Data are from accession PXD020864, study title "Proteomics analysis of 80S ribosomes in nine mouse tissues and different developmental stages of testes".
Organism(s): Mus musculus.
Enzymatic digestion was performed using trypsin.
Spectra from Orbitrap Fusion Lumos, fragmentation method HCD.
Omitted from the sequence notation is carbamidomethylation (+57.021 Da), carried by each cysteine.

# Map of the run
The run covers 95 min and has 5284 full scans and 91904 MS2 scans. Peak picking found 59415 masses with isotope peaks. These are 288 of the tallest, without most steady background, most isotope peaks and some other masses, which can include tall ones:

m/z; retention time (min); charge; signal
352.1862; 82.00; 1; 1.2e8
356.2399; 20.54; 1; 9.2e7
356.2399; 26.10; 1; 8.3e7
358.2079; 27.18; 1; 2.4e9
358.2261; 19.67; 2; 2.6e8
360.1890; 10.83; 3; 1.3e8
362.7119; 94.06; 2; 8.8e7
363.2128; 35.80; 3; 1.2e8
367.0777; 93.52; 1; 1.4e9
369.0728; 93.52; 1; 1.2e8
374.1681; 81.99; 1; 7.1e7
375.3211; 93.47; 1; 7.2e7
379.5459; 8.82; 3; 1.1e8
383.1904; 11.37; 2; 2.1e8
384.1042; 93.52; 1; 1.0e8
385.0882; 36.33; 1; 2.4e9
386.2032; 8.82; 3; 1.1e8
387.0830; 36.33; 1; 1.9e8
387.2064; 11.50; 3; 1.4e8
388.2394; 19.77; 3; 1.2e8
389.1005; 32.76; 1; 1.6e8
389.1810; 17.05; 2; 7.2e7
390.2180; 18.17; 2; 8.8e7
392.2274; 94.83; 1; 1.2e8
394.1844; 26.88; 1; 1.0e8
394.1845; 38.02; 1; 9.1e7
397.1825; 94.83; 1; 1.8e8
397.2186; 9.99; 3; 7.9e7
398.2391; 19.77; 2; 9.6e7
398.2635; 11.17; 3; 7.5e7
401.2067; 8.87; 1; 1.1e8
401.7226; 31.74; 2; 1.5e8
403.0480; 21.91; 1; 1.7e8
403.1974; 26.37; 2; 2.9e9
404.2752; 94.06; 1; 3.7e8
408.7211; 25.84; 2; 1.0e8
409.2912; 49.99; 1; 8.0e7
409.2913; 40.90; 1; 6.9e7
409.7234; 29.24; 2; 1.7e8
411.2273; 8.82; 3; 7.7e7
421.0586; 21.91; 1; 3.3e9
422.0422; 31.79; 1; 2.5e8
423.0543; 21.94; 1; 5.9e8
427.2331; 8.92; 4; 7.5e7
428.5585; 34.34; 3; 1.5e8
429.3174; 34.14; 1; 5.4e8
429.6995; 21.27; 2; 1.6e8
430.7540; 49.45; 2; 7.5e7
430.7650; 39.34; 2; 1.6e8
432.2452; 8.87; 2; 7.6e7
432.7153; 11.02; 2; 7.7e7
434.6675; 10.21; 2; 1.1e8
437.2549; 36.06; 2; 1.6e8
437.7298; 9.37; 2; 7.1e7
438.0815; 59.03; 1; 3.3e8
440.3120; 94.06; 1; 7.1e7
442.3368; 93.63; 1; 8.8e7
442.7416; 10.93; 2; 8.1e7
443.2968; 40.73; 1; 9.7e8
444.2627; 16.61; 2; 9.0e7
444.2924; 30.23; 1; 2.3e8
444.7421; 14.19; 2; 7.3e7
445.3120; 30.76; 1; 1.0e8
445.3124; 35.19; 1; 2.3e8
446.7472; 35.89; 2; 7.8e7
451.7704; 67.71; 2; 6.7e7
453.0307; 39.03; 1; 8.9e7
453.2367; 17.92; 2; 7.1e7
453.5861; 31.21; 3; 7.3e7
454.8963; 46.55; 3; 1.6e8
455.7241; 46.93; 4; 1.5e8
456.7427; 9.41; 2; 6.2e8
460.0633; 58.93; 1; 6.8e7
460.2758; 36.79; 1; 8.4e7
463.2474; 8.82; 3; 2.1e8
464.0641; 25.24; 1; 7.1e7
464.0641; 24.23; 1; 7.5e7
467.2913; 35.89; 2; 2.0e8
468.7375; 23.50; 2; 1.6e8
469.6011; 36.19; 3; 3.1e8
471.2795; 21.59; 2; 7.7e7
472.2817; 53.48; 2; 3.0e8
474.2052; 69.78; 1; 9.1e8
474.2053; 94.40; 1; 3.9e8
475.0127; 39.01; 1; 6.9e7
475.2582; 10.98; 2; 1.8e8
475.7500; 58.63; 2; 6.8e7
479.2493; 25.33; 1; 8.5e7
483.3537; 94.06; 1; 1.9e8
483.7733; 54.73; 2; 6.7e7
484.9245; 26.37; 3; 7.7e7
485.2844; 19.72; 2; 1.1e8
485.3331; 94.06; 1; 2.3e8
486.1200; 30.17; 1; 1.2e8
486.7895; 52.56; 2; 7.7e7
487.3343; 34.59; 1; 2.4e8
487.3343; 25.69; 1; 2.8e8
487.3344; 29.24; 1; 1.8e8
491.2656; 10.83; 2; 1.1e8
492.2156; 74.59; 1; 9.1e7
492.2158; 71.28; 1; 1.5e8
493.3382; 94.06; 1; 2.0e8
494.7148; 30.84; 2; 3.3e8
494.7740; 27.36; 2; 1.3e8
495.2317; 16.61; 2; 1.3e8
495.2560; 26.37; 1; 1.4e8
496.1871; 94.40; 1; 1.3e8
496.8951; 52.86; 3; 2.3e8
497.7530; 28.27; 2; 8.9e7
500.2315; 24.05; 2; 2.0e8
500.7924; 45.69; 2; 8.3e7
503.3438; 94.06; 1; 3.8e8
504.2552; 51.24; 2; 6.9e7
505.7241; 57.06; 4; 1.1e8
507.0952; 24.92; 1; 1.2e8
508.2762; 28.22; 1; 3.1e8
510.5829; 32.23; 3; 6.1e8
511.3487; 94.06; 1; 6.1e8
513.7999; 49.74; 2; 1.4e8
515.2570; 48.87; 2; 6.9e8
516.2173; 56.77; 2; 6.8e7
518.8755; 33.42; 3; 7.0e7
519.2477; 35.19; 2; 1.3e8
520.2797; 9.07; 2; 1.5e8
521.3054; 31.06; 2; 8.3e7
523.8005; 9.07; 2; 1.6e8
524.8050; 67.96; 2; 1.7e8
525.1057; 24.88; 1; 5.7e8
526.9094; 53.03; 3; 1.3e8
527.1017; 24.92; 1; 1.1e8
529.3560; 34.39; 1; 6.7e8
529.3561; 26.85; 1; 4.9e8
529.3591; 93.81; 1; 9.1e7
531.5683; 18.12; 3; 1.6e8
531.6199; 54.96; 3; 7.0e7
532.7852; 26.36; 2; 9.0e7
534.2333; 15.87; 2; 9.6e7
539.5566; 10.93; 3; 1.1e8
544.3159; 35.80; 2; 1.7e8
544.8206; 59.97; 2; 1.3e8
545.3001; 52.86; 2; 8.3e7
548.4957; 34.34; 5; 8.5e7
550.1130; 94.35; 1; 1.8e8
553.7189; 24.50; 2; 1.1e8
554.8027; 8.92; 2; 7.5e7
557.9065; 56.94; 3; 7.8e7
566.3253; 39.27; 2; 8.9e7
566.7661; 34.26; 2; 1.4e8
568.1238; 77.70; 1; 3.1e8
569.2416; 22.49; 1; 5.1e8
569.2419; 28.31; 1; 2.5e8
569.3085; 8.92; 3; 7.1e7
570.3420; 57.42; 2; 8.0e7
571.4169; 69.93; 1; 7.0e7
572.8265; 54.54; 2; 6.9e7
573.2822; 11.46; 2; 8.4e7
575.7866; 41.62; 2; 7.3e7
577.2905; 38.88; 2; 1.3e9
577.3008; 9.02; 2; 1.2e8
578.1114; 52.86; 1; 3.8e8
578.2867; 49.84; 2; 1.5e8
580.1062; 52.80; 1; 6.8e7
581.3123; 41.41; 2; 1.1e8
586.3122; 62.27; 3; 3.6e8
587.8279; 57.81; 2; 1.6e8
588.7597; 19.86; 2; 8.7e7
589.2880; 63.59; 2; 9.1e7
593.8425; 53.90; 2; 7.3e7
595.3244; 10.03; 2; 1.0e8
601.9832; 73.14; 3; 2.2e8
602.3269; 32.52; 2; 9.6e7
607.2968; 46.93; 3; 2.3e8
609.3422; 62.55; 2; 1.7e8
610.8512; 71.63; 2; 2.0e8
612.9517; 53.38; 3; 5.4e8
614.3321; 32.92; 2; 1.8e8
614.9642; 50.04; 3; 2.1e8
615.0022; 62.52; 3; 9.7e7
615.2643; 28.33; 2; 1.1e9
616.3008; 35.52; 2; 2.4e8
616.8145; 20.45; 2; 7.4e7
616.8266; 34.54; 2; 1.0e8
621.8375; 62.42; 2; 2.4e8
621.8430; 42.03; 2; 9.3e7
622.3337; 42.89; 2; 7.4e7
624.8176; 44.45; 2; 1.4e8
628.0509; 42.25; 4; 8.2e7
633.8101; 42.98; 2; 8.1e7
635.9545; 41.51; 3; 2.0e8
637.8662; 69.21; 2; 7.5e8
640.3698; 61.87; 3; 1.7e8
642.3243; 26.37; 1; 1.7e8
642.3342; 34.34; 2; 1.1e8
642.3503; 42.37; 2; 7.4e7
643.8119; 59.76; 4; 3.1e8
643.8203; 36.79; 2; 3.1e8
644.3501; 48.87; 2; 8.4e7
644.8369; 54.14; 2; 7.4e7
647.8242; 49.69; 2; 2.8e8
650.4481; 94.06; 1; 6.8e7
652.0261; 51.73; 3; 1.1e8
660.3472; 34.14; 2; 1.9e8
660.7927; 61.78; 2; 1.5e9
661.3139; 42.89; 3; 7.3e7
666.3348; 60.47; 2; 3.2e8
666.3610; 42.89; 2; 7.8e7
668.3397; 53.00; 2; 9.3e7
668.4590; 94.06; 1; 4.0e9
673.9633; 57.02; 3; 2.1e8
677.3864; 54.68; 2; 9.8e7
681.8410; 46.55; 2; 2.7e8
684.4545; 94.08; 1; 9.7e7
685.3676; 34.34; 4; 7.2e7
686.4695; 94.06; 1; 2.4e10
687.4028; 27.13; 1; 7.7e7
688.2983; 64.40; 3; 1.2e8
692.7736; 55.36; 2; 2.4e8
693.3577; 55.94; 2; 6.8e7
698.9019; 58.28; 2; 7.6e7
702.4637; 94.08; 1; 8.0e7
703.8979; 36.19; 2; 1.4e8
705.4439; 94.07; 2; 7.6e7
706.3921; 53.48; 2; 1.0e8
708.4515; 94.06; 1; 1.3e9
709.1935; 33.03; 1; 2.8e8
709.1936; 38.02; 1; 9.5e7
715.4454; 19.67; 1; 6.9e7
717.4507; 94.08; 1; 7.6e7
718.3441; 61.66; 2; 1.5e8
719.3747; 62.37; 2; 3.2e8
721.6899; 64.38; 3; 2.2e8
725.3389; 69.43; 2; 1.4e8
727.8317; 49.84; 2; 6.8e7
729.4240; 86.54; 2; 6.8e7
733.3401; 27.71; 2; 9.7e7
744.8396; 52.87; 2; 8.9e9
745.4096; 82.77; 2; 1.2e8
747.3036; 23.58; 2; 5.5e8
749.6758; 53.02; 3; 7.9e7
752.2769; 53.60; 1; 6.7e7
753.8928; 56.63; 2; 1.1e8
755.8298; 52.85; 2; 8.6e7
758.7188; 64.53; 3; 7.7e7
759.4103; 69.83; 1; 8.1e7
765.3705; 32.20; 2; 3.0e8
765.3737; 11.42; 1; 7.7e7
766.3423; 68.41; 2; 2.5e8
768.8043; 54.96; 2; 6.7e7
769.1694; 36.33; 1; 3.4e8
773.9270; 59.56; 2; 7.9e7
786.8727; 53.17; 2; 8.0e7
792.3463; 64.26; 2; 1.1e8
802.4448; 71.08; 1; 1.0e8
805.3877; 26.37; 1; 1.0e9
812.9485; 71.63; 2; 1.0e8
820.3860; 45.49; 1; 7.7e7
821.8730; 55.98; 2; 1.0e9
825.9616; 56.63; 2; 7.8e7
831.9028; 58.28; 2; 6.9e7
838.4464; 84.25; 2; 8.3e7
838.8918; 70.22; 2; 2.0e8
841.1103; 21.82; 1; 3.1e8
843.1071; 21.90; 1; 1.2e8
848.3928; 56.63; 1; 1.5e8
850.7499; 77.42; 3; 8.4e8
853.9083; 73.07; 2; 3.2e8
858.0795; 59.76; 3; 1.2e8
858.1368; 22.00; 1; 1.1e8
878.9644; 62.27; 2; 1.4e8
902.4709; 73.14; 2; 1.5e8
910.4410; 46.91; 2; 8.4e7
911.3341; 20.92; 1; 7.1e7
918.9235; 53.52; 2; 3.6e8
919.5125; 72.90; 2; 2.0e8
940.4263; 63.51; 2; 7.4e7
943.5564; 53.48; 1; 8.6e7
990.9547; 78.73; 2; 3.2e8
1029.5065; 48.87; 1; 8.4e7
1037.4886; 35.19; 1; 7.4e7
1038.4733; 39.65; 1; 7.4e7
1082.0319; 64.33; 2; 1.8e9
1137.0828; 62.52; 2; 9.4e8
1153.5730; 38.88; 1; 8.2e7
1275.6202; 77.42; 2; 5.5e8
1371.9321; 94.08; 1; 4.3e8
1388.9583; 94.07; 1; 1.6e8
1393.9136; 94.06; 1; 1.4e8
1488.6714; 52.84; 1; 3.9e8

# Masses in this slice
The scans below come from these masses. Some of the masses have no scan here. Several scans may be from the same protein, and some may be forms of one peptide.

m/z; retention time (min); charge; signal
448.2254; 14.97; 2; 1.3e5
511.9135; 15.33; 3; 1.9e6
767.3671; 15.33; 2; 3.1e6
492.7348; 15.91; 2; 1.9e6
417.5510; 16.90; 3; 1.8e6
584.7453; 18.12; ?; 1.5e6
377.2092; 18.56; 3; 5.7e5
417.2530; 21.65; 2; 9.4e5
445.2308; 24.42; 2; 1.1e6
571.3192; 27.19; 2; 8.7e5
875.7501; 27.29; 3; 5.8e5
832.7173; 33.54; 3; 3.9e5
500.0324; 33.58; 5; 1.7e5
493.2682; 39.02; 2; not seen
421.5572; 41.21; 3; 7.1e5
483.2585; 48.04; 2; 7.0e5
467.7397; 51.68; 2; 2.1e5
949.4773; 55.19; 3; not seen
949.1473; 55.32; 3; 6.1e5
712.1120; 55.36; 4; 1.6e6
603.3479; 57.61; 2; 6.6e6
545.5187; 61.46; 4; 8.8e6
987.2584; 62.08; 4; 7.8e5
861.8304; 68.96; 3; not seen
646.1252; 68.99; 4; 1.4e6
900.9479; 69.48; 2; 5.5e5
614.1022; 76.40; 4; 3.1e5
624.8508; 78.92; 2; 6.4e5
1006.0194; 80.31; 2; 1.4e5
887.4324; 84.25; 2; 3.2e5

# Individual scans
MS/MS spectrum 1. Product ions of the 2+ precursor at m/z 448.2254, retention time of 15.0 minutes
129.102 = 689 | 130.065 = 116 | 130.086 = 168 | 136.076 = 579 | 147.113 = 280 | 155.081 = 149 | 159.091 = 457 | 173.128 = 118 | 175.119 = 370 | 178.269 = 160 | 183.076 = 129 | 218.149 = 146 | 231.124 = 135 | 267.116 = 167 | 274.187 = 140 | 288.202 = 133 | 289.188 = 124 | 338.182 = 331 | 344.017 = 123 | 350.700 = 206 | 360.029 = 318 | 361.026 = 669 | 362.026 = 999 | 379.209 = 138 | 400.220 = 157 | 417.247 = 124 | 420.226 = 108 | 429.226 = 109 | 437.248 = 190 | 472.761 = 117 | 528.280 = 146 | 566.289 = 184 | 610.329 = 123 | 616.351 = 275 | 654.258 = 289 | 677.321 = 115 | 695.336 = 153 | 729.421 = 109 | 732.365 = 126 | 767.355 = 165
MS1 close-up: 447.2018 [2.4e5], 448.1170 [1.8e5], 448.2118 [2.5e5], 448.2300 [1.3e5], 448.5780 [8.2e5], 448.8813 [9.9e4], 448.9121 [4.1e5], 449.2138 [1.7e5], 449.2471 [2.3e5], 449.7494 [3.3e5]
Peak annotations: y1 +R (175.119); y3 +GF (379.209); y5 +CD (654.258); y6 +I (767.355)
Peptide: KICDGFR (90%)
From: V-type proton ATPase 116 kDa subunit a 4 (Atp6v0a4, Q920R6)
Probably co-isolated: YKHWLAQQAAK, 3+, precursor 448.58. Ions: y1 (147.113); y2 (218.149); y3 (289.188); y4 (417.247); b3 (429.226); y7 (729.421)

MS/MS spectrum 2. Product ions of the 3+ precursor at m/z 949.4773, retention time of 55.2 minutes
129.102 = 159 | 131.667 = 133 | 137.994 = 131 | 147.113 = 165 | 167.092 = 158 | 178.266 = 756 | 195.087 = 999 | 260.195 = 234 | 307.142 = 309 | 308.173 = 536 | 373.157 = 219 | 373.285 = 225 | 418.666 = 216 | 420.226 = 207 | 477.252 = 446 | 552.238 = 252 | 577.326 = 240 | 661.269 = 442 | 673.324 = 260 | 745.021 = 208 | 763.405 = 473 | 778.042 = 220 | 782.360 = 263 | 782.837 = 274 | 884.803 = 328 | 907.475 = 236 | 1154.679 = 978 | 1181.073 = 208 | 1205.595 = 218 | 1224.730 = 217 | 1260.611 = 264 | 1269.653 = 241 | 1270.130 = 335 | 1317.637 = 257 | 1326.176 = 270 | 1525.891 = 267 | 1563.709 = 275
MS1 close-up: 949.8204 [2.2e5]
Peak annotations: y1 +K (147.113); y2 +I (260.195); y3 +L (373.285); y10 (1154.679); y21²⁺ (1269.653); y22²⁺ +I (1326.176); b2 +GH (195.087); b3 +I (308.173); b5 +ED (552.238); b11²⁺ (661.269); y1-H2O (129.102); y21-H2O²⁺ (1260.611); a2 (167.092)
Peptide: GHIEDCGHWTQIEKPTEVNQILIK as its M+1 isotope (65%); GHIEDCGHWTQ(+0.98)IEKPTEVNQILIK (10%)
From: Bifunctional epoxide hydrolase 2 (Ephx2, P34914), if the peptide is right

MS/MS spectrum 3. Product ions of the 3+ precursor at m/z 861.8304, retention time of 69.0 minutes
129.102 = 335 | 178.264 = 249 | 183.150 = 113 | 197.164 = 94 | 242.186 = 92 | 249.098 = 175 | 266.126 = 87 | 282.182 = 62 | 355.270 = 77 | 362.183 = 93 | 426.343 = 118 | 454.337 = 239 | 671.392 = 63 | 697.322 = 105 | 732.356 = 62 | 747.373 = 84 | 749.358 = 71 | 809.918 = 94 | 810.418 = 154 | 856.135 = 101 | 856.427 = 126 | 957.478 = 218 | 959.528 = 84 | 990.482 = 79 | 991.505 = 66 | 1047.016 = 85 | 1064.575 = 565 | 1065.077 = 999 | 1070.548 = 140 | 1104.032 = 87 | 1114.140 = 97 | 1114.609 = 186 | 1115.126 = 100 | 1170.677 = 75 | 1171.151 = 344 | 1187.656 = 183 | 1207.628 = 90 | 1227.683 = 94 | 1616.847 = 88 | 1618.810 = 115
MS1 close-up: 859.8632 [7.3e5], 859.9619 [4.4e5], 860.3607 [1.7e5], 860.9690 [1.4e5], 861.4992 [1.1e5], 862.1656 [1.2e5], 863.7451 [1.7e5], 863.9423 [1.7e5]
Peak annotations: y6 (747.373); y8 +VL (959.528); y10 +DI (1187.656); y14 (1616.847); y19²⁺ (1064.575); y21²⁺ +LV (1170.677); b2 +KI (242.186); b3 +L (355.270); b4 +V (454.337); y1-H2O (129.102); a4 (426.343); PAL internal (282.182); y19²⁺ isotope (1065.077)
Peptide: KILVPALMVTAEKDIVLRPEMSK as its M+2 isotope (90%)
From: Bifunctional epoxide hydrolase 2 (Ephx2, P34914)

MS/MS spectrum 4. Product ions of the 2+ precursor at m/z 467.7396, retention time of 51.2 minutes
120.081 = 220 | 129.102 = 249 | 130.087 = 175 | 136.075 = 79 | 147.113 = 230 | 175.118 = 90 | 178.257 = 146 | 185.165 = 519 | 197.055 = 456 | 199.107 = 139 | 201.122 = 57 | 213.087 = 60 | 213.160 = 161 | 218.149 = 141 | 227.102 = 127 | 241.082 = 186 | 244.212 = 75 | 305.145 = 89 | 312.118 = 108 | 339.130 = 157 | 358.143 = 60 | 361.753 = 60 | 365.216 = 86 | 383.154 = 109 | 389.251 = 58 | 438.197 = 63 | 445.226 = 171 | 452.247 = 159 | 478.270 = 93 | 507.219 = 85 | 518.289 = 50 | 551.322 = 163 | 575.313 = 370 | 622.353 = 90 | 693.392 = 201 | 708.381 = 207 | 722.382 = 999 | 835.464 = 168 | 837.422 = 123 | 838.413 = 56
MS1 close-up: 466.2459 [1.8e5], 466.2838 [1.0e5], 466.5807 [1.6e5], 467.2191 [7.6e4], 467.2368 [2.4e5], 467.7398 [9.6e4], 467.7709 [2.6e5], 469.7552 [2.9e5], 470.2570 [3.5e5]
Peak annotations: y1 +K (147.113); y4 +SML (478.270); y6 +MV (708.381); y7 +E (837.422); b2 +PE (227.102); b3 +M (358.143); y1-H2O (129.102); y1-NH3 (130.087); a2 (199.107)
Peptide: PEMVSMLK (99%)
From: Glutaryl-CoA dehydrogenase, mitochondrial (Gcdh, Q60759)

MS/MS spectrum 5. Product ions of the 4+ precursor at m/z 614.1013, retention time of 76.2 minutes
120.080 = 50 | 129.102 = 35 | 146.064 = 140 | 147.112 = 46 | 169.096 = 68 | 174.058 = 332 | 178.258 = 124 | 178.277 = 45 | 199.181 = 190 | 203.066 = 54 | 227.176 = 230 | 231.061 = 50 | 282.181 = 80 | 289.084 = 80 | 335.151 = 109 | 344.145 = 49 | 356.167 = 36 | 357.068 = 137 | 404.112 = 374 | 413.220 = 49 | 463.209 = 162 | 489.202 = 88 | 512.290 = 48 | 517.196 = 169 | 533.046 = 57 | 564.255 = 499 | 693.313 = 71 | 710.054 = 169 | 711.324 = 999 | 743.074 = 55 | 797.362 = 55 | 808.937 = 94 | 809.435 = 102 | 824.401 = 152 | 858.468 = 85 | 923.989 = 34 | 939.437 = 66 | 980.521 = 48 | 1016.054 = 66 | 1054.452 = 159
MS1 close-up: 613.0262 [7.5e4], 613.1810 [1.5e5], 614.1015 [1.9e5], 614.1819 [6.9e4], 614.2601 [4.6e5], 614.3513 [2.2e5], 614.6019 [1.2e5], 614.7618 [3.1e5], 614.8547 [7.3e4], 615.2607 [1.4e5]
Peak annotations: y1 +K (147.112); y14²⁺ (808.937); y15²⁺ +V (858.468); y16²⁺ +M (923.989); y17²⁺ +L (980.521); y18²⁺ +A (1016.054); y19³⁺ +P (710.054); y20³⁺ +V (743.074); b2 +IL (227.176); y1-H2O (129.102); a2 (199.181); y14²⁺ isotope (809.435)
Peptide: ILVPALMVTAEKDIVLRPEMSK (90%)
From: Bifunctional epoxide hydrolase 2 (Ephx2, P34914)

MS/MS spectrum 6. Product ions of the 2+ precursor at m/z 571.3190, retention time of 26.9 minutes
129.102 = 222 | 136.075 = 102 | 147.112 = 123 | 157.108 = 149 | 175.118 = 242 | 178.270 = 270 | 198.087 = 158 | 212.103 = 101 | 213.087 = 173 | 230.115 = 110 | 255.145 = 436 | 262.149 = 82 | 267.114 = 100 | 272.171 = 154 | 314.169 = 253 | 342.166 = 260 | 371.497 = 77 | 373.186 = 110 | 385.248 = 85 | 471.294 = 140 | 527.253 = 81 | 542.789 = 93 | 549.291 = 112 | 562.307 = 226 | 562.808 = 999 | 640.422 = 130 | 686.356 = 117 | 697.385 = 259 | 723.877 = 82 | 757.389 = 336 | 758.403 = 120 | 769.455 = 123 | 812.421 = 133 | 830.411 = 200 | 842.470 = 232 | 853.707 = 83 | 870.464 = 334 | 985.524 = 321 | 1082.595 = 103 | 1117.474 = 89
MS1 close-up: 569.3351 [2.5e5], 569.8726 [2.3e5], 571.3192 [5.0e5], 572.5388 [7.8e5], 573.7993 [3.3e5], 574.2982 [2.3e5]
Peak annotations: y1 +R (175.118); y2 +P (272.171); y6 (640.422); y7 +E (769.455); y9 +SE (985.524); b3 +RSE (373.186); b6 +EAL (686.356); b7 +A (757.389); b8 +L (870.464); y1-H2O (157.108); y2-NH3 (255.145); a8 (842.470); parent-H2O²⁺ (562.307); parent-NH3²⁺ (562.808); EAL internal (314.169)
Peptide: RSEEALALPR (99%)
From: Bifunctional epoxide hydrolase 2 (Ephx2, P34914)

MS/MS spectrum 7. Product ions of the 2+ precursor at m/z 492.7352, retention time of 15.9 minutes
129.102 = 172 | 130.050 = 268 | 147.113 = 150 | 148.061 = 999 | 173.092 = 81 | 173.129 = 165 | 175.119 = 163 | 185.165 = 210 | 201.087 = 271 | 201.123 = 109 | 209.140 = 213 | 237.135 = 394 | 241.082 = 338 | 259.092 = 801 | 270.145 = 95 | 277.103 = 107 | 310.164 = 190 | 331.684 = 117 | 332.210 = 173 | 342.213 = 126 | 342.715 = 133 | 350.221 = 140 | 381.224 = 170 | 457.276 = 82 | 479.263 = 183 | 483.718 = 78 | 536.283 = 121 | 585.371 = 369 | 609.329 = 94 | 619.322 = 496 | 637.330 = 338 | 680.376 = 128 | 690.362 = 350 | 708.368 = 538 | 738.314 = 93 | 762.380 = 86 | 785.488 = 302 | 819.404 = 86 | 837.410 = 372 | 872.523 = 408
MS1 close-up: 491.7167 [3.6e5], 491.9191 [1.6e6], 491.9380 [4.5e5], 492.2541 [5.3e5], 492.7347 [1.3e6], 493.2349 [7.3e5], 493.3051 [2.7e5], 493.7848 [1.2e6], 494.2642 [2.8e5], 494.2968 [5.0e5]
Peak annotations: y1 +E (148.061); y2 +E (277.103); b2 +HV (237.135); b3 +L (350.221); b4 +E (479.263); b5 +G (536.283); b6 +T (637.330); b7 +A (708.368); b8 +E (837.410); y1-H2O (130.050); y2-H2O (259.092); b3-H2O (332.210); b6-H2O (619.322); b6-H2O²⁺ (310.164); b7-H2O (690.362); b8-H2O (819.404); a2 (209.140); a7 (680.376); TA internal (173.092); AE internal (201.087)
Peptide: HVLEGTAEE (99%)
From: V-type proton ATPase 116 kDa subunit a 4 (Atp6v0a4, Q920R6)

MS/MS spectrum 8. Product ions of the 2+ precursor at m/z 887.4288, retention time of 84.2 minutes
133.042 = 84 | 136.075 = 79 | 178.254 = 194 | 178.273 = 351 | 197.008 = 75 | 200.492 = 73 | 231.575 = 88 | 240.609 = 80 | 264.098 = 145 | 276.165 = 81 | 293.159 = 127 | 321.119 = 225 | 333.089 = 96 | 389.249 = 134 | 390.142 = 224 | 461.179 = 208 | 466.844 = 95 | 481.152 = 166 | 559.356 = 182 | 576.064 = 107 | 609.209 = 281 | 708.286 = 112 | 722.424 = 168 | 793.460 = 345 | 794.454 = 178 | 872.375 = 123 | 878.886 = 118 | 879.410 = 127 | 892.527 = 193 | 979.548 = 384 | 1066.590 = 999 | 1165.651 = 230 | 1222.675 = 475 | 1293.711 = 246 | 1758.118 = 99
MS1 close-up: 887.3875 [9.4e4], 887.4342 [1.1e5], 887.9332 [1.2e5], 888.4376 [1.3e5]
Peak annotations: y2 +TR (276.165); y3 +L (389.249); y5 +GL (559.356); y6 +Y (722.424); y7 +A (793.460); y8 +V (892.527); y9 +S (979.548); y10 +S (1066.590); y11 +V (1165.651); y12 +G (1222.675); y13 +A (1293.711); b2 +(+43.01)-GY (264.098); b3 +G (321.119); b4 +C (481.152); b6 +AG (609.209); b7 +V (708.286); immonium C(cam) (133.042); immonium Y (136.075)
Peptide: (+43.01)-GYGCAGVSSVAYGLLTR (85%)
From: Glutaryl-CoA dehydrogenase, mitochondrial (Gcdh, Q60759)

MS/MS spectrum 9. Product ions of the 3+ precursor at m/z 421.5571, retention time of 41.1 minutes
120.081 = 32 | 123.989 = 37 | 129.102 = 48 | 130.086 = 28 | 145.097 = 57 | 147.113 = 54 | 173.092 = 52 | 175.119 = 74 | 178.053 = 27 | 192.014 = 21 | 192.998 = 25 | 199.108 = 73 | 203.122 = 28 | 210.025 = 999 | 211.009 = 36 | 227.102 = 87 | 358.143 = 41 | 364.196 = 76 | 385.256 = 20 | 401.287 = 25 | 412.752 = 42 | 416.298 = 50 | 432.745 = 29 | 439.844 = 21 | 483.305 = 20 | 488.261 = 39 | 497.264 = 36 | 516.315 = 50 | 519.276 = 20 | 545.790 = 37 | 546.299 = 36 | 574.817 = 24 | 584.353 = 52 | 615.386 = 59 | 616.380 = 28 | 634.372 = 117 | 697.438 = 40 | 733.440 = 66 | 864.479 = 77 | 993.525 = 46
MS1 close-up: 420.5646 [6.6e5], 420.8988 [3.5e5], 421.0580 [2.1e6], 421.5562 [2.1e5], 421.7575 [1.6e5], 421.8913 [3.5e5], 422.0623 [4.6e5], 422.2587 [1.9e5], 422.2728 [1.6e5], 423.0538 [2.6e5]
Peak annotations: y1 +R (175.119); y3 +LK (416.298); y5 +SM (634.372); y6 +V (733.440); y7 +M (864.479); y7²⁺ (432.745); y8 +E (993.525); y8²⁺ (497.264); y9²⁺ +P (545.790); y9³⁺ (364.196); b2 +AT (173.092); y8-H2O²⁺ (488.261); a2 (145.097); PEM internal (358.143)
Peptide: ATPEMVSMLKR (99%)
From: Glutaryl-CoA dehydrogenase, mitochondrial (Gcdh, Q60759)

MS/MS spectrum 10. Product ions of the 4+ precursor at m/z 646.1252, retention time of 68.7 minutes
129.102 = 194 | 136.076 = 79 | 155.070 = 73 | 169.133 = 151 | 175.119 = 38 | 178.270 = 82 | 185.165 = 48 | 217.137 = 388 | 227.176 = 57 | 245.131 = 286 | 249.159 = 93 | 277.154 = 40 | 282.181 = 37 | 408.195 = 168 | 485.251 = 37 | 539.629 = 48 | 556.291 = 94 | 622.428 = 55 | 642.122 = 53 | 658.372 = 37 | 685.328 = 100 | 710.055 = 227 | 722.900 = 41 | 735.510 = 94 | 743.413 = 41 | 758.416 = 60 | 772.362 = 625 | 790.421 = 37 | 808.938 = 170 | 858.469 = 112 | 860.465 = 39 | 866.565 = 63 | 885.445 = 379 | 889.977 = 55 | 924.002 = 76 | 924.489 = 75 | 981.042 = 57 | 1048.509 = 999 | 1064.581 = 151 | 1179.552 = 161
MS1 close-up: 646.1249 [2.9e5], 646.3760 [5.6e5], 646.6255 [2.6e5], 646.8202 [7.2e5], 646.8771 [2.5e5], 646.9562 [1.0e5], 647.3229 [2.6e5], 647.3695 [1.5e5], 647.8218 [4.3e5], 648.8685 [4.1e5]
Compared with scan 5, the neutral mass is about 128.10 Da heavier. Shared peaks include scan 5's y14²⁺, y15²⁺, y16²⁺ and y19³⁺.
Peak annotations: y7 (860.465); y11²⁺ (658.372); y12²⁺ +E (722.900); y13²⁺ +A (758.416); y14²⁺ +T (808.938); y14³⁺ (539.629); y15²⁺ +V (858.469); y16²⁺ +M (924.002); y19²⁺ +PAL (1064.581); y19³⁺ (710.055); b6 (622.428); b7 +L (735.510); b8 +M (866.565); y1-H2O (129.102); b3-H2O²⁺ (169.133); PAL internal (282.181)
Peptide: KILVPALMVTAEKDIVLRPEMSK (90%)
From: Bifunctional epoxide hydrolase 2 (Ephx2, P34914)
Probably co-isolated: IMYLSEAYFR, 2+, precursor 646.82. Ions: y1 (175.119); b2 (245.131); b3 (408.195); y3 (485.251); y4 (556.291); y5 (685.328); y6 (772.362); y7 (885.445); y8 (1048.509); y9 (1179.552)

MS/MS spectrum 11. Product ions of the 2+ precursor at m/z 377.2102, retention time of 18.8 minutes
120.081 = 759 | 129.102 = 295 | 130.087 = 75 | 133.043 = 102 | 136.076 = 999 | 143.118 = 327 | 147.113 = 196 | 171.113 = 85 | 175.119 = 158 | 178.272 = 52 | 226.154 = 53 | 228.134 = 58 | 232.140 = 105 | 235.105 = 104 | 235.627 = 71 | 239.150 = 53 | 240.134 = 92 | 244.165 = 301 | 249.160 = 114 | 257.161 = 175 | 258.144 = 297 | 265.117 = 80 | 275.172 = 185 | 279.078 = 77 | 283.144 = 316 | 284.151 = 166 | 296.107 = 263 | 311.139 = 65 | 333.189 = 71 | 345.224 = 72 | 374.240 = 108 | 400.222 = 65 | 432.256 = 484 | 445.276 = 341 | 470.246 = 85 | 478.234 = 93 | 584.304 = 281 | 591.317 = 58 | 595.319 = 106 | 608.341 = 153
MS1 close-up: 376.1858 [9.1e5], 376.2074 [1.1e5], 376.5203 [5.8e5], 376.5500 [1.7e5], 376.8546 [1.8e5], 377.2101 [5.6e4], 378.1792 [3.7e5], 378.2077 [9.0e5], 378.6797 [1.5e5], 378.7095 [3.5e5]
Peak annotations: no assignments
Peptide: not identified

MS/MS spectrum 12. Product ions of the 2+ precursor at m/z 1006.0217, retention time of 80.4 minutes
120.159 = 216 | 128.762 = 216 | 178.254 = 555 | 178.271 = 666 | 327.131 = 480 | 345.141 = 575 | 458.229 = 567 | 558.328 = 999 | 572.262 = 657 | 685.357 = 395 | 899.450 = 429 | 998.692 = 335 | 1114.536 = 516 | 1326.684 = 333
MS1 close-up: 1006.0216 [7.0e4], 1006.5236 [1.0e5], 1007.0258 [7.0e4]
Peak annotations: y5 (558.328); y8 +PED (899.450); y10 +NT (1114.536); y12 +LV (1326.684); b3 +(+43.01)-ATE (345.141); b4 +I (458.229); b6 +GG (572.262); b7 +I (685.357); b3-H2O (327.131)
Peptide: (+43.01)-ATEIGGILVNTPEDPNLSK (40%)
From: Bifunctional epoxide hydrolase 2 (Ephx2, P34914), if the peptide is right

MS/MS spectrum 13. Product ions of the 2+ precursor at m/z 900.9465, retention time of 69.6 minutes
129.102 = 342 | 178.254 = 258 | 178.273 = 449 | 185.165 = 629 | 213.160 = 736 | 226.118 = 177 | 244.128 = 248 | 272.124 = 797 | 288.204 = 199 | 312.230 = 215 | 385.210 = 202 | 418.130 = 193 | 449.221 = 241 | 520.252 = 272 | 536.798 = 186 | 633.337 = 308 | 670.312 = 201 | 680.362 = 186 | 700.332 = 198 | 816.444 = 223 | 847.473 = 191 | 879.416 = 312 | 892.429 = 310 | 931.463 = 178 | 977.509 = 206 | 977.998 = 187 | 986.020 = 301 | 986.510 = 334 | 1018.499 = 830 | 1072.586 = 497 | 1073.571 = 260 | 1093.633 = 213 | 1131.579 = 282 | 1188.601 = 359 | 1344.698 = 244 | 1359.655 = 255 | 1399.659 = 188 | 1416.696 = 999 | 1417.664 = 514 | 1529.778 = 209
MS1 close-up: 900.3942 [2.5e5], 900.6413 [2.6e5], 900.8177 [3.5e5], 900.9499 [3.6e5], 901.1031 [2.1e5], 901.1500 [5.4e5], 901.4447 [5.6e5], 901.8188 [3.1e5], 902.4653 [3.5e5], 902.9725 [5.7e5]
Peak annotations: y2 +IR (288.204); y6 (816.444); y7 +D (931.463); y8 +S (1018.499); y9 +I (1131.579); y10 +G (1188.601); y12 +GN (1359.655); y13 +G (1416.696); y14 +L (1529.778); b2 +(+43.01)-DI (272.124); b3 +L (385.210); b7 (670.312); y13-NH3 (1399.659); y13-NH3²⁺ (700.332); a2 (244.128); parent-NH3²⁺ (892.429); VI-CO internal (185.165); VI internal (213.160)
Peptide: (+43.01)-DILGGNGISDEYHVIR (75%)
From: Glutaryl-CoA dehydrogenase, mitochondrial (Gcdh, Q60759), if the peptide is right

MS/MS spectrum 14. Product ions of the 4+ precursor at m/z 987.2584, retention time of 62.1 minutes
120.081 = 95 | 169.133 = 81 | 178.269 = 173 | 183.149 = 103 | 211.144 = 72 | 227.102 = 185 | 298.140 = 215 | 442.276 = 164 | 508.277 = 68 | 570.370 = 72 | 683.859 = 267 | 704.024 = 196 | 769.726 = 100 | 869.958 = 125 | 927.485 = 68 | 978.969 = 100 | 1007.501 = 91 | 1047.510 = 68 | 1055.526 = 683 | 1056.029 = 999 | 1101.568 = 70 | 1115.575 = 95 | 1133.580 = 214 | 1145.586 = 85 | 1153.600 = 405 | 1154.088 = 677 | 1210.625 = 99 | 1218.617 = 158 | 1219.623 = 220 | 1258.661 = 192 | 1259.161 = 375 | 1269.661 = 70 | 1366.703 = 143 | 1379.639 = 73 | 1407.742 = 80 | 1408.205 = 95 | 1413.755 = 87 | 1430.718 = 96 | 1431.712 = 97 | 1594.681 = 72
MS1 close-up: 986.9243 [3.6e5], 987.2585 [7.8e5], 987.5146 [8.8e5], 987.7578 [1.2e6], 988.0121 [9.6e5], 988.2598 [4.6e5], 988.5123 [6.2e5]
Peak annotations: y4 (442.276); y5 +K (570.370); y16²⁺ (869.958); y19²⁺ +PCN (1055.526); y19³⁺ (704.024); y21²⁺ +PV (1153.600); y23²⁺ +PL (1258.661); b10 (1133.580); b13 +PEA (1430.718); b10-H2O (1115.575); PEA internal (298.140); PEAPL internal (508.277); immonium F (120.081); y19²⁺ isotope (1056.029); y23²⁺ isotope (1259.161); b13 isotope (1431.712)
Peptide: ELEKVTGTQFPEAPLPVPCNPNDVSHGYVTVKPGIR (60%)
From: Bifunctional epoxide hydrolase 2 (Ephx2, P34914), if the peptide is right

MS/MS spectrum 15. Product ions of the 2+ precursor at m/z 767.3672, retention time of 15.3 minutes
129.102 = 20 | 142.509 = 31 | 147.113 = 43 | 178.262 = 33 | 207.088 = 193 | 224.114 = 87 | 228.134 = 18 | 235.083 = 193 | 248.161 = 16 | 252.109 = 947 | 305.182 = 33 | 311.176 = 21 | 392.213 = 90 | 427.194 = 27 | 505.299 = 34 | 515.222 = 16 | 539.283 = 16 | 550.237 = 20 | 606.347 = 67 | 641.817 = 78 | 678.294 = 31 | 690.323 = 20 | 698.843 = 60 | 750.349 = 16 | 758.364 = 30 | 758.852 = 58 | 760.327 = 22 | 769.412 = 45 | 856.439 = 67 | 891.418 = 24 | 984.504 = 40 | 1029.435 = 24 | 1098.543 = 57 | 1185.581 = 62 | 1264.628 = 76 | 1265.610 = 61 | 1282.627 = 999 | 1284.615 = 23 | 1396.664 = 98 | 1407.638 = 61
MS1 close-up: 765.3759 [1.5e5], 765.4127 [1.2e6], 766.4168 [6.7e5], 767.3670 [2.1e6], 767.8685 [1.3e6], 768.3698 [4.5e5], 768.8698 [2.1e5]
Peak annotations: y1 +K (147.113); y2 +T (248.161); y3 +G (305.182); y4 +S (392.213); y5 +L (505.299); y6 +T (606.347); y7 +Y (769.412); y8 +S (856.439); y9 +Q (984.504); y10 +N (1098.543); y11 +S (1185.581); y12 +P (1282.627); y12²⁺ (641.817); y13 +N (1396.664); y13²⁺ (698.843); b2 +HN (252.109); b5 +PSN (550.237); b6 +Q (678.294); b9 +SYT (1029.435); b9²⁺ (515.222); y1-H2O (129.102); y12-H2O (1264.628); y12-NH3 (1265.610); y13-NH3²⁺ (690.323); b2-NH3 (235.083); a2 (224.114); parent-H2O²⁺ (758.364); parent-NH3²⁺ (758.852); PSNQ internal (427.194)
Peptide: HNPSNQSYTLSGTK (99%)
From: Glutaryl-CoA dehydrogenase, mitochondrial (Gcdh, Q60759)

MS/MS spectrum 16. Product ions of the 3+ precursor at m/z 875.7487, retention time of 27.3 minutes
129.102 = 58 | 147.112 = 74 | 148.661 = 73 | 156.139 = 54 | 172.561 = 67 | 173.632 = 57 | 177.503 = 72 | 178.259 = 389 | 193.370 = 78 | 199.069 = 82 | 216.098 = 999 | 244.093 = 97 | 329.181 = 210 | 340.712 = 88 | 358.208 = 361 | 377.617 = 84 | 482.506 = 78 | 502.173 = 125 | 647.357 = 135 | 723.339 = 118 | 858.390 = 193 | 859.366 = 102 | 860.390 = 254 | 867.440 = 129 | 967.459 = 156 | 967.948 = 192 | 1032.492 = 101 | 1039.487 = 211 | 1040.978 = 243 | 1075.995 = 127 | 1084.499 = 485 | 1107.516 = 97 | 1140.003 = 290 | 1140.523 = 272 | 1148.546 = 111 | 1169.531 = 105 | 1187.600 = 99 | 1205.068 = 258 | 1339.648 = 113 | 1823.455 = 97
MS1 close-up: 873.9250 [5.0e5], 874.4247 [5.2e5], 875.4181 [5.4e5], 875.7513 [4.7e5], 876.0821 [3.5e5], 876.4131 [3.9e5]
Peak annotations: y1 +K (147.112); y8 (867.440); y10 +GD (1039.487); y16²⁺ (860.390); y18²⁺ +TI (967.459); y19²⁺ +F (1040.978); y20²⁺ +S (1084.499); y22²⁺ +LQ (1205.068); b2 +SQ (216.098); b3 +L (329.181); y1-H2O (129.102); y20-NH3²⁺ (1075.995); y21-NH3²⁺ (1140.003); b2-NH3 (199.069)
Peptide: SQLQSFTIHEDAVEGDHSGHSSKK as its M+1 isotope (90%)
From: V-type proton ATPase 116 kDa subunit a 4 (Atp6v0a4, Q920R6)

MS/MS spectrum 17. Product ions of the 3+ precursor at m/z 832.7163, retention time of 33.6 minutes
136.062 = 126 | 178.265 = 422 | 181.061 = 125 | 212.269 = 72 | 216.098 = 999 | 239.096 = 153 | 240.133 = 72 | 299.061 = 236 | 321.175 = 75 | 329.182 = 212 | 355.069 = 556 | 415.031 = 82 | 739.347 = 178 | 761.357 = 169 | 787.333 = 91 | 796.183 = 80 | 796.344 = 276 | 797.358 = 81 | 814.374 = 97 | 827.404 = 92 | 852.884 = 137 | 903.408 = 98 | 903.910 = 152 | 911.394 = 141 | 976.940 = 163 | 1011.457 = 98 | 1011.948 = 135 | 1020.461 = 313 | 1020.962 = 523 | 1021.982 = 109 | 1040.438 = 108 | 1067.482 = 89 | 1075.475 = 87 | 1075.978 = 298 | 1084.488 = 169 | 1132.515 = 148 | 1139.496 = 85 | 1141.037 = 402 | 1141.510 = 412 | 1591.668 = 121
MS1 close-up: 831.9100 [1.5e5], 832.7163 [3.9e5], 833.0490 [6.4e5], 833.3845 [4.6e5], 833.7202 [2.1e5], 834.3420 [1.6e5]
Peak annotations: y3 +SSK (321.175); y7 (739.347); y9 +GD (911.394); y10 +E (1040.438); y11 +V (1139.496); y15 (1591.668); y15²⁺ (796.344); y16²⁺ +I (852.884); y17²⁺ +T (903.408); y18²⁺ +F (976.940); y19²⁺ +S (1020.461); y20²⁺ +Q (1084.488); y21²⁺ +L (1141.037); b2 +SQ (216.098); b3 +L (329.182); y15-H2O²⁺ (787.333); y19-NH3²⁺ (1011.948); y20-H2O²⁺ (1075.475); y20-NH3²⁺ (1075.978); y21-NH3²⁺ (1132.515); b19-NH3²⁺ (1011.457); y17²⁺ isotope (903.910); y19²⁺ isotope (1020.962)
Peptide: SQLQSFTIHEDAVEGDHSGHSSK (99%)
From: V-type proton ATPase 116 kDa subunit a 4 (Atp6v0a4, Q920R6)

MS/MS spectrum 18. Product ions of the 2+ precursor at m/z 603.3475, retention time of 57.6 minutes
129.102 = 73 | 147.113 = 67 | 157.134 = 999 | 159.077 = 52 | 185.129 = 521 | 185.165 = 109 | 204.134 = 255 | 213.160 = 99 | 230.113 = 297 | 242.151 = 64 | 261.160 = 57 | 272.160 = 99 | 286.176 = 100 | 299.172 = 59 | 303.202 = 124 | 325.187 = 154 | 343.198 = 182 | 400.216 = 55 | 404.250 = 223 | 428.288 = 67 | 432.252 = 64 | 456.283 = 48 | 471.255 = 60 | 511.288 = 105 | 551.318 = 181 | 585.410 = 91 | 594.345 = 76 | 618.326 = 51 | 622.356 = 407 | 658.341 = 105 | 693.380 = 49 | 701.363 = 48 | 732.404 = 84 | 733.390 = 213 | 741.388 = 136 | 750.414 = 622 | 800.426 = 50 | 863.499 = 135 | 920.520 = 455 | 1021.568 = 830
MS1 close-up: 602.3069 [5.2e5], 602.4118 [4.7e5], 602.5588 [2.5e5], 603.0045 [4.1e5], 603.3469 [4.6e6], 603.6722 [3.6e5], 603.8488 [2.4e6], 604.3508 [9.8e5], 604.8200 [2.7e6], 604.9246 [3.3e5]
Peak annotations: y1 +K (147.113); y2 +G (204.134); y3 +V (303.202); y4 +T (404.250); y5 +F (551.318); y6 +A (622.356); y7 +Q (750.414); y8 +I (863.499); y8²⁺ (432.252); y9 +G (920.520); y10 +T (1021.568); y10²⁺ (511.288); b2 +AI (185.129); b3 +T (286.176); b4 +G (343.198); b5 +I (456.283); y1-H2O (129.102); y7-H2O (732.404); y7-NH3 (733.390); b4-H2O (325.187); a2 (157.134); a5 (428.288); parent-H2O²⁺ (594.345); TG internal (159.077); IQ internal (242.151); ITG internal (272.160); GIQ internal (299.172); TGIQ internal (400.216)
Peptide: AITGIQAFTVGK (99%)
From: Glutaryl-CoA dehydrogenase, mitochondrial (Gcdh, Q60759)

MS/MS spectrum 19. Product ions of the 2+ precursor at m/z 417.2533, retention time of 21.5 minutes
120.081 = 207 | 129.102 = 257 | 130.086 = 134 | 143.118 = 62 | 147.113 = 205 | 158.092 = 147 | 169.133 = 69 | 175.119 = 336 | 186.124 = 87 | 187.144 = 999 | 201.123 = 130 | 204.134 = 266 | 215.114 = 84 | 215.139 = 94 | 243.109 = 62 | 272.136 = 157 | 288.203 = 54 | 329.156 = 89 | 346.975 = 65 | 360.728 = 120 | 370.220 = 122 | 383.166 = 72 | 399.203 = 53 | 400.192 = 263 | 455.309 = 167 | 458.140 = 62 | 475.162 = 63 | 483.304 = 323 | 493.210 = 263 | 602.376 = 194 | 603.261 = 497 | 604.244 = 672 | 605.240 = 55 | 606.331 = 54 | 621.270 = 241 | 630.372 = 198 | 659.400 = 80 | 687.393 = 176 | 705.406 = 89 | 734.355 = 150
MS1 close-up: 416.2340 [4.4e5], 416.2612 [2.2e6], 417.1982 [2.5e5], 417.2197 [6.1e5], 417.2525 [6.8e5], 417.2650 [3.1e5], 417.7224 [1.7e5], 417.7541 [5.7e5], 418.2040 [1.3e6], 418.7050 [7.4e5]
Peak annotations: y1 +K (147.113); y2 +G (204.134); b3 +RVN (370.220); b4 +L (483.304); b5 +F (630.372); b6 +G (687.393); y1-H2O (129.102); y1-NH3 (130.086); y2-H2O (186.124); a4 (455.309); a5 (602.376); a6 (659.400); immonium F (120.081)
Peptide: RVNLFGK (99%)
From: Dimethylaniline monooxygenase [N-oxide-forming] 2 (Fmo2, Q8K2I3)

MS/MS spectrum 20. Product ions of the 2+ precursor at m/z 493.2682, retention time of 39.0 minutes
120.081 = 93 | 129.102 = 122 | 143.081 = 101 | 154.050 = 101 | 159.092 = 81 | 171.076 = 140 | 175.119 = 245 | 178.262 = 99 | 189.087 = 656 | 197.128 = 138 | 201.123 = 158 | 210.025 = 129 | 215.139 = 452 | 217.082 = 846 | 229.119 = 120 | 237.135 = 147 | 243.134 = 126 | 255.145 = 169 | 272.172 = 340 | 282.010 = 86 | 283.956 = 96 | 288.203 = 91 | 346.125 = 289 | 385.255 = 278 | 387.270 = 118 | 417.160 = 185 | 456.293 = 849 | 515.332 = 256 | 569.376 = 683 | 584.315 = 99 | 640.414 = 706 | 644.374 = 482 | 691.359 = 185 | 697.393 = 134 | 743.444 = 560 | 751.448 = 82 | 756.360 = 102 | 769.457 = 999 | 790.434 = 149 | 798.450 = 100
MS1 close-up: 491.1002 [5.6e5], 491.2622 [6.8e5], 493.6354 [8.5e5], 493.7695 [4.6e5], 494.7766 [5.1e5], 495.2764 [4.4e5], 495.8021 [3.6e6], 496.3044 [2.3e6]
Against scan 6, this peptide measures about 156.10 Da lighter. The peaks in common include that scan's y1, y2, y6 and y7. Shifted by that mass: that scan's b3 to 217.082 (b2 here).
Peak annotations: y1 +R (175.119); y2 +P (272.172); y3 +L (385.255); y4 +A (456.293); y5 +L (569.376); y6 +A (640.414); y7 +E (769.457); b2 +SE (217.082); b3 +E (346.125); b4 +A (417.160); y2-NH3 (255.145); y7-H2O (751.448); a2 (189.087)
Peptide: SEEALALPR (99%)
From: Bifunctional epoxide hydrolase 2 (Ephx2, P34914)

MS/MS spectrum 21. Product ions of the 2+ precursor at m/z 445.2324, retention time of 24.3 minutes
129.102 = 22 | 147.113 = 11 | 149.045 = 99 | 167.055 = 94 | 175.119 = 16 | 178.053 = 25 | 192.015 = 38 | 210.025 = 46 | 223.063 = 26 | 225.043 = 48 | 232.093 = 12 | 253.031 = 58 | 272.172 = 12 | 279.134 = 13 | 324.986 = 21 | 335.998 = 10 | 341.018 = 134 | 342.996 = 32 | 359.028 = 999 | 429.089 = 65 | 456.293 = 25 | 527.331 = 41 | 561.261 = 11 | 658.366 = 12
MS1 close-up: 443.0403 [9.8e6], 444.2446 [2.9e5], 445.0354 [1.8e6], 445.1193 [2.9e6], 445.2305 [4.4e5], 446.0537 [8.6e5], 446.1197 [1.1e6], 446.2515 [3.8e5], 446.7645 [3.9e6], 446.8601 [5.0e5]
Peak annotations: y1 +R (175.119); y2 +P (272.172); y4 +AL (456.293); y5 +A (527.331); y6 +M (658.366); b3 +SGS (232.093)
Peptide: SGSMAALPR (90%)
From: Solute carrier family 22 member 18 (Slc22a18, A0A0R4J0P7)

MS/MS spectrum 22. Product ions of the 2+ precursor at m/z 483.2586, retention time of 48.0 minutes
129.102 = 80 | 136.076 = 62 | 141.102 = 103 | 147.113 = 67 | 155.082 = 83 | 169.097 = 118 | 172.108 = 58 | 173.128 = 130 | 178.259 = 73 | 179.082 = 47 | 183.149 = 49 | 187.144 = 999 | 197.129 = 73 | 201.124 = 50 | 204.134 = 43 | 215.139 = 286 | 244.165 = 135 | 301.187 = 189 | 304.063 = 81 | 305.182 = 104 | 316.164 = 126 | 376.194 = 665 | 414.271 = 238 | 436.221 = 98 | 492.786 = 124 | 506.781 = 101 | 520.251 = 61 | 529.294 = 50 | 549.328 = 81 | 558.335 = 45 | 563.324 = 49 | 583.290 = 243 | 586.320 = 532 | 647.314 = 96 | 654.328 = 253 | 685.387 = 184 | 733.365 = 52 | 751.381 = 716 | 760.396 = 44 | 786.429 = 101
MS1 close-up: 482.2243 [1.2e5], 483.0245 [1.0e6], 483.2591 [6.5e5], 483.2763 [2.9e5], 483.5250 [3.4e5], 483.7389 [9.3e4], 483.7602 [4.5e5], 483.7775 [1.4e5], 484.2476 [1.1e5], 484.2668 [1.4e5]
Peak annotations: y1 +K (147.113); y2 +G (204.134); y3 +T (305.182); y4 +M (436.221); y5 +F (583.290); y6 +A (654.328); y7 +P (751.381); y7²⁺ (376.194); b2 +TI (215.139); y1-H2O (129.102); y7-H2O (733.365); b2-H2O (197.129); a2 (187.144); PA-CO internal (141.102); PA internal (169.097); PAF internal (316.164)
Peptide: TIPAFMTGK (99%)
From: V-type proton ATPase 116 kDa subunit a 4 (Atp6v0a4, Q920R6)

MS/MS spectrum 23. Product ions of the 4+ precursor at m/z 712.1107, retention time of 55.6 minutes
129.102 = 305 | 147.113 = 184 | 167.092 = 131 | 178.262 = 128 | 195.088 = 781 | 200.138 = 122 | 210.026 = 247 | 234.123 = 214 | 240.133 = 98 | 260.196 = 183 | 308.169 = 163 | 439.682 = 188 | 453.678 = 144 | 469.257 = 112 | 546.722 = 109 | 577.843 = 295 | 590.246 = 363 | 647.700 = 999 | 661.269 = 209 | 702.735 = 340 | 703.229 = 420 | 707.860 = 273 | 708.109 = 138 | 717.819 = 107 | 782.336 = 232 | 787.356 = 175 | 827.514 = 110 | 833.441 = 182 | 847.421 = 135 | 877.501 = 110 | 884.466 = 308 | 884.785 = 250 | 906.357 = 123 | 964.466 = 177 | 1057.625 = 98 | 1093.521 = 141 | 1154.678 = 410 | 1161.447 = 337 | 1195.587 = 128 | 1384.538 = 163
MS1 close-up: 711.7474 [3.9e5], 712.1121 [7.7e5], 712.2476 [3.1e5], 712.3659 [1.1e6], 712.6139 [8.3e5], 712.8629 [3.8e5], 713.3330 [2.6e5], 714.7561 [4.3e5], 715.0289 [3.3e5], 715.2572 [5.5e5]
Peak annotations: y1 +K (147.113); y2 +I (260.196); y9 (1057.625); y10 +P (1154.678); y10²⁺ (577.843); y15²⁺ (877.501); y22³⁺ (884.466); b2 +GH (195.088); b3 +I (308.169); b8 (906.357); b8²⁺ (453.678); b9²⁺ +W (546.722); b11²⁺ +TQ (661.269); b12²⁺ +I (717.819); b13²⁺ +E (782.336); b20³⁺ (787.356); y1-H2O (129.102); a2 (167.092); parent-NH3⁴⁺ (707.860); parent-NH3⁴⁺ isotope (708.109)
Peptide: GHIEDCGHWTQIEKPTEVNQILIK (99%)
From: Bifunctional epoxide hydrolase 2 (Ephx2, P34914)

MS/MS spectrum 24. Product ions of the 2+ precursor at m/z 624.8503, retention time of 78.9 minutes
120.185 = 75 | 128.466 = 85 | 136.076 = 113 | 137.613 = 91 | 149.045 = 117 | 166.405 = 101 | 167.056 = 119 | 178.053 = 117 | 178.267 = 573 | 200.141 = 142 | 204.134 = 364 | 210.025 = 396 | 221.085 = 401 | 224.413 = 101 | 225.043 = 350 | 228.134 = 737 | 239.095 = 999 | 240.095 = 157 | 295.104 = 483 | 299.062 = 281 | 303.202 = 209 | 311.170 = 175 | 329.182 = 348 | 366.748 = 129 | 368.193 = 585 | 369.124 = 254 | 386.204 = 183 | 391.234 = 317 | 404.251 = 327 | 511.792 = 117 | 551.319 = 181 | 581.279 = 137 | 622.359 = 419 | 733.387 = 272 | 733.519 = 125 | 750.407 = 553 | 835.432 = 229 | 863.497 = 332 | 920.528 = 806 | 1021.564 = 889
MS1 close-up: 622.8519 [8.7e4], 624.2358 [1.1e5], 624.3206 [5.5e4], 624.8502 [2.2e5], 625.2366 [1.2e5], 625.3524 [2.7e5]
Compared with scan 18, this peptide measures about 43.01 Da heavier. Shared peaks include scan 18's y3, y4, y5, y6, y7, y8, y9 and y10. Shifted by that mass: scan 18's b2 to 228.134, b3 to 329.182, b4 to 386.204.
Peak annotations: y2 +GK (204.134); y3 +V (303.202); y4 +T (404.251); y5 +F (551.319); y6 +A (622.359); y7 +Q (750.407); y8 +I (863.497); y9 +G (920.528); y10 +T (1021.564); b2 +(+43.01)-AI (228.134); b3 +T (329.182); b4 +G (386.204); y7-NH3 (733.387); b3-H2O (311.170); b4-H2O (368.193); a2 (200.141)
Peptide: (+43.01)-AITGIQAFTVGK (85%)
From: Glutaryl-CoA dehydrogenase, mitochondrial (Gcdh, Q60759)

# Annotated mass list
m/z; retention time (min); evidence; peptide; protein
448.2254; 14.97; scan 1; KICDGFR; Atp6v0a4
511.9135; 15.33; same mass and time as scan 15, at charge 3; HNPSNQSYTLSGTK; Gcdh
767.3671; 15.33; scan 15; HNPSNQSYTLSGTK; Gcdh
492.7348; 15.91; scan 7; HVLEGTAEE; Atp6v0a4
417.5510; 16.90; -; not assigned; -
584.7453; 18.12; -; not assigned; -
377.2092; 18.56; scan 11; not assigned; -
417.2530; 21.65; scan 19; RVNLFGK; Fmo2
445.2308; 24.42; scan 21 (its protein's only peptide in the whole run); SGSMAALPR; Slc22a18 (rests on one peptide)
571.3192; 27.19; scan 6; RSEEALALPR; Ephx2
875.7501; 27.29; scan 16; SQLQSFTIHEDAVEGDHSGHSSKK as its M+1 isotope; Atp6v0a4
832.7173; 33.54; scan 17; SQLQSFTIHEDAVEGDHSGHSSK; Atp6v0a4
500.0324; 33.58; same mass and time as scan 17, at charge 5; SQLQSFTIHEDAVEGDHSGHSSK; Atp6v0a4
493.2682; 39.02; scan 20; SEEALALPR; Ephx2
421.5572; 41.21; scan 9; ATPEMVSMLKR; Gcdh
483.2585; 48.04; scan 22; TIPAFMTGK; Atp6v0a4
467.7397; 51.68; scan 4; PEMVSMLK; Gcdh
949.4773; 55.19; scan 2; GHIEDCGHWTQIEKPTEVNQILIK as its M+1 isotope (uncertain); Ephx2, if the peptide is right
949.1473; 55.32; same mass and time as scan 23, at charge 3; GHIEDCGHWTQIEKPTEVNQILIK; Ephx2
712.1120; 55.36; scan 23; GHIEDCGHWTQIEKPTEVNQILIK; Ephx2
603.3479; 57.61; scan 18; AITGIQAFTVGK; Gcdh
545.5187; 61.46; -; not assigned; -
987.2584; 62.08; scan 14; ELEKVTGTQFPEAPLPVPCNPNDVSHGYVTVKPGIR (uncertain); Ephx2, if the peptide is right
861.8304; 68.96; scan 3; KILVPALMVTAEKDIVLRPEMSK as its M+2 isotope; Ephx2
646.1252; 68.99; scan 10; KILVPALMVTAEKDIVLRPEMSK; Ephx2
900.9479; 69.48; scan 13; (+43.01)-DILGGNGISDEYHVIR (uncertain); Gcdh, if the peptide is right
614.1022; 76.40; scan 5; ILVPALMVTAEKDIVLRPEMSK; Ephx2
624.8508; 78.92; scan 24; (+43.01)-AITGIQAFTVGK; Gcdh
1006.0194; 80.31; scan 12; (+43.01)-ATEIGGILVNTPEDPNLSK (only a guess); Ephx2, if the peptide is right
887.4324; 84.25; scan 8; (+43.01)-GYGCAGVSSVAYGLLTR; Gcdh

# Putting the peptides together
- Scans 1, 7, 16, 17 and 22: 5 peptides of V-type proton ATPase 116 kDa subunit a 4 (Atp6v0a4, Q920R6). These scans cover residues 161-169, 237-243, 669-692 and 825-833 of its 833 residues.
- Scans 3, 5, 6, 10, 20 and 23: 5 peptides of Bifunctional epoxide hydrolase 2 (Ephx2, P34914). These scans cover residues 25-34, 482-504 and 516-539 of its 554 residues. Scans 2, 12 and 14 may belong here too.
- Scans 4, 8, 9, 15, 18 and 24: 5 peptides of Glutaryl-CoA dehydrogenase, mitochondrial (Gcdh, Q60759). These scans cover residues 112-128, 197-210, 362-372 and 427-438 of its 438 residues. Scan 13 may belong here too.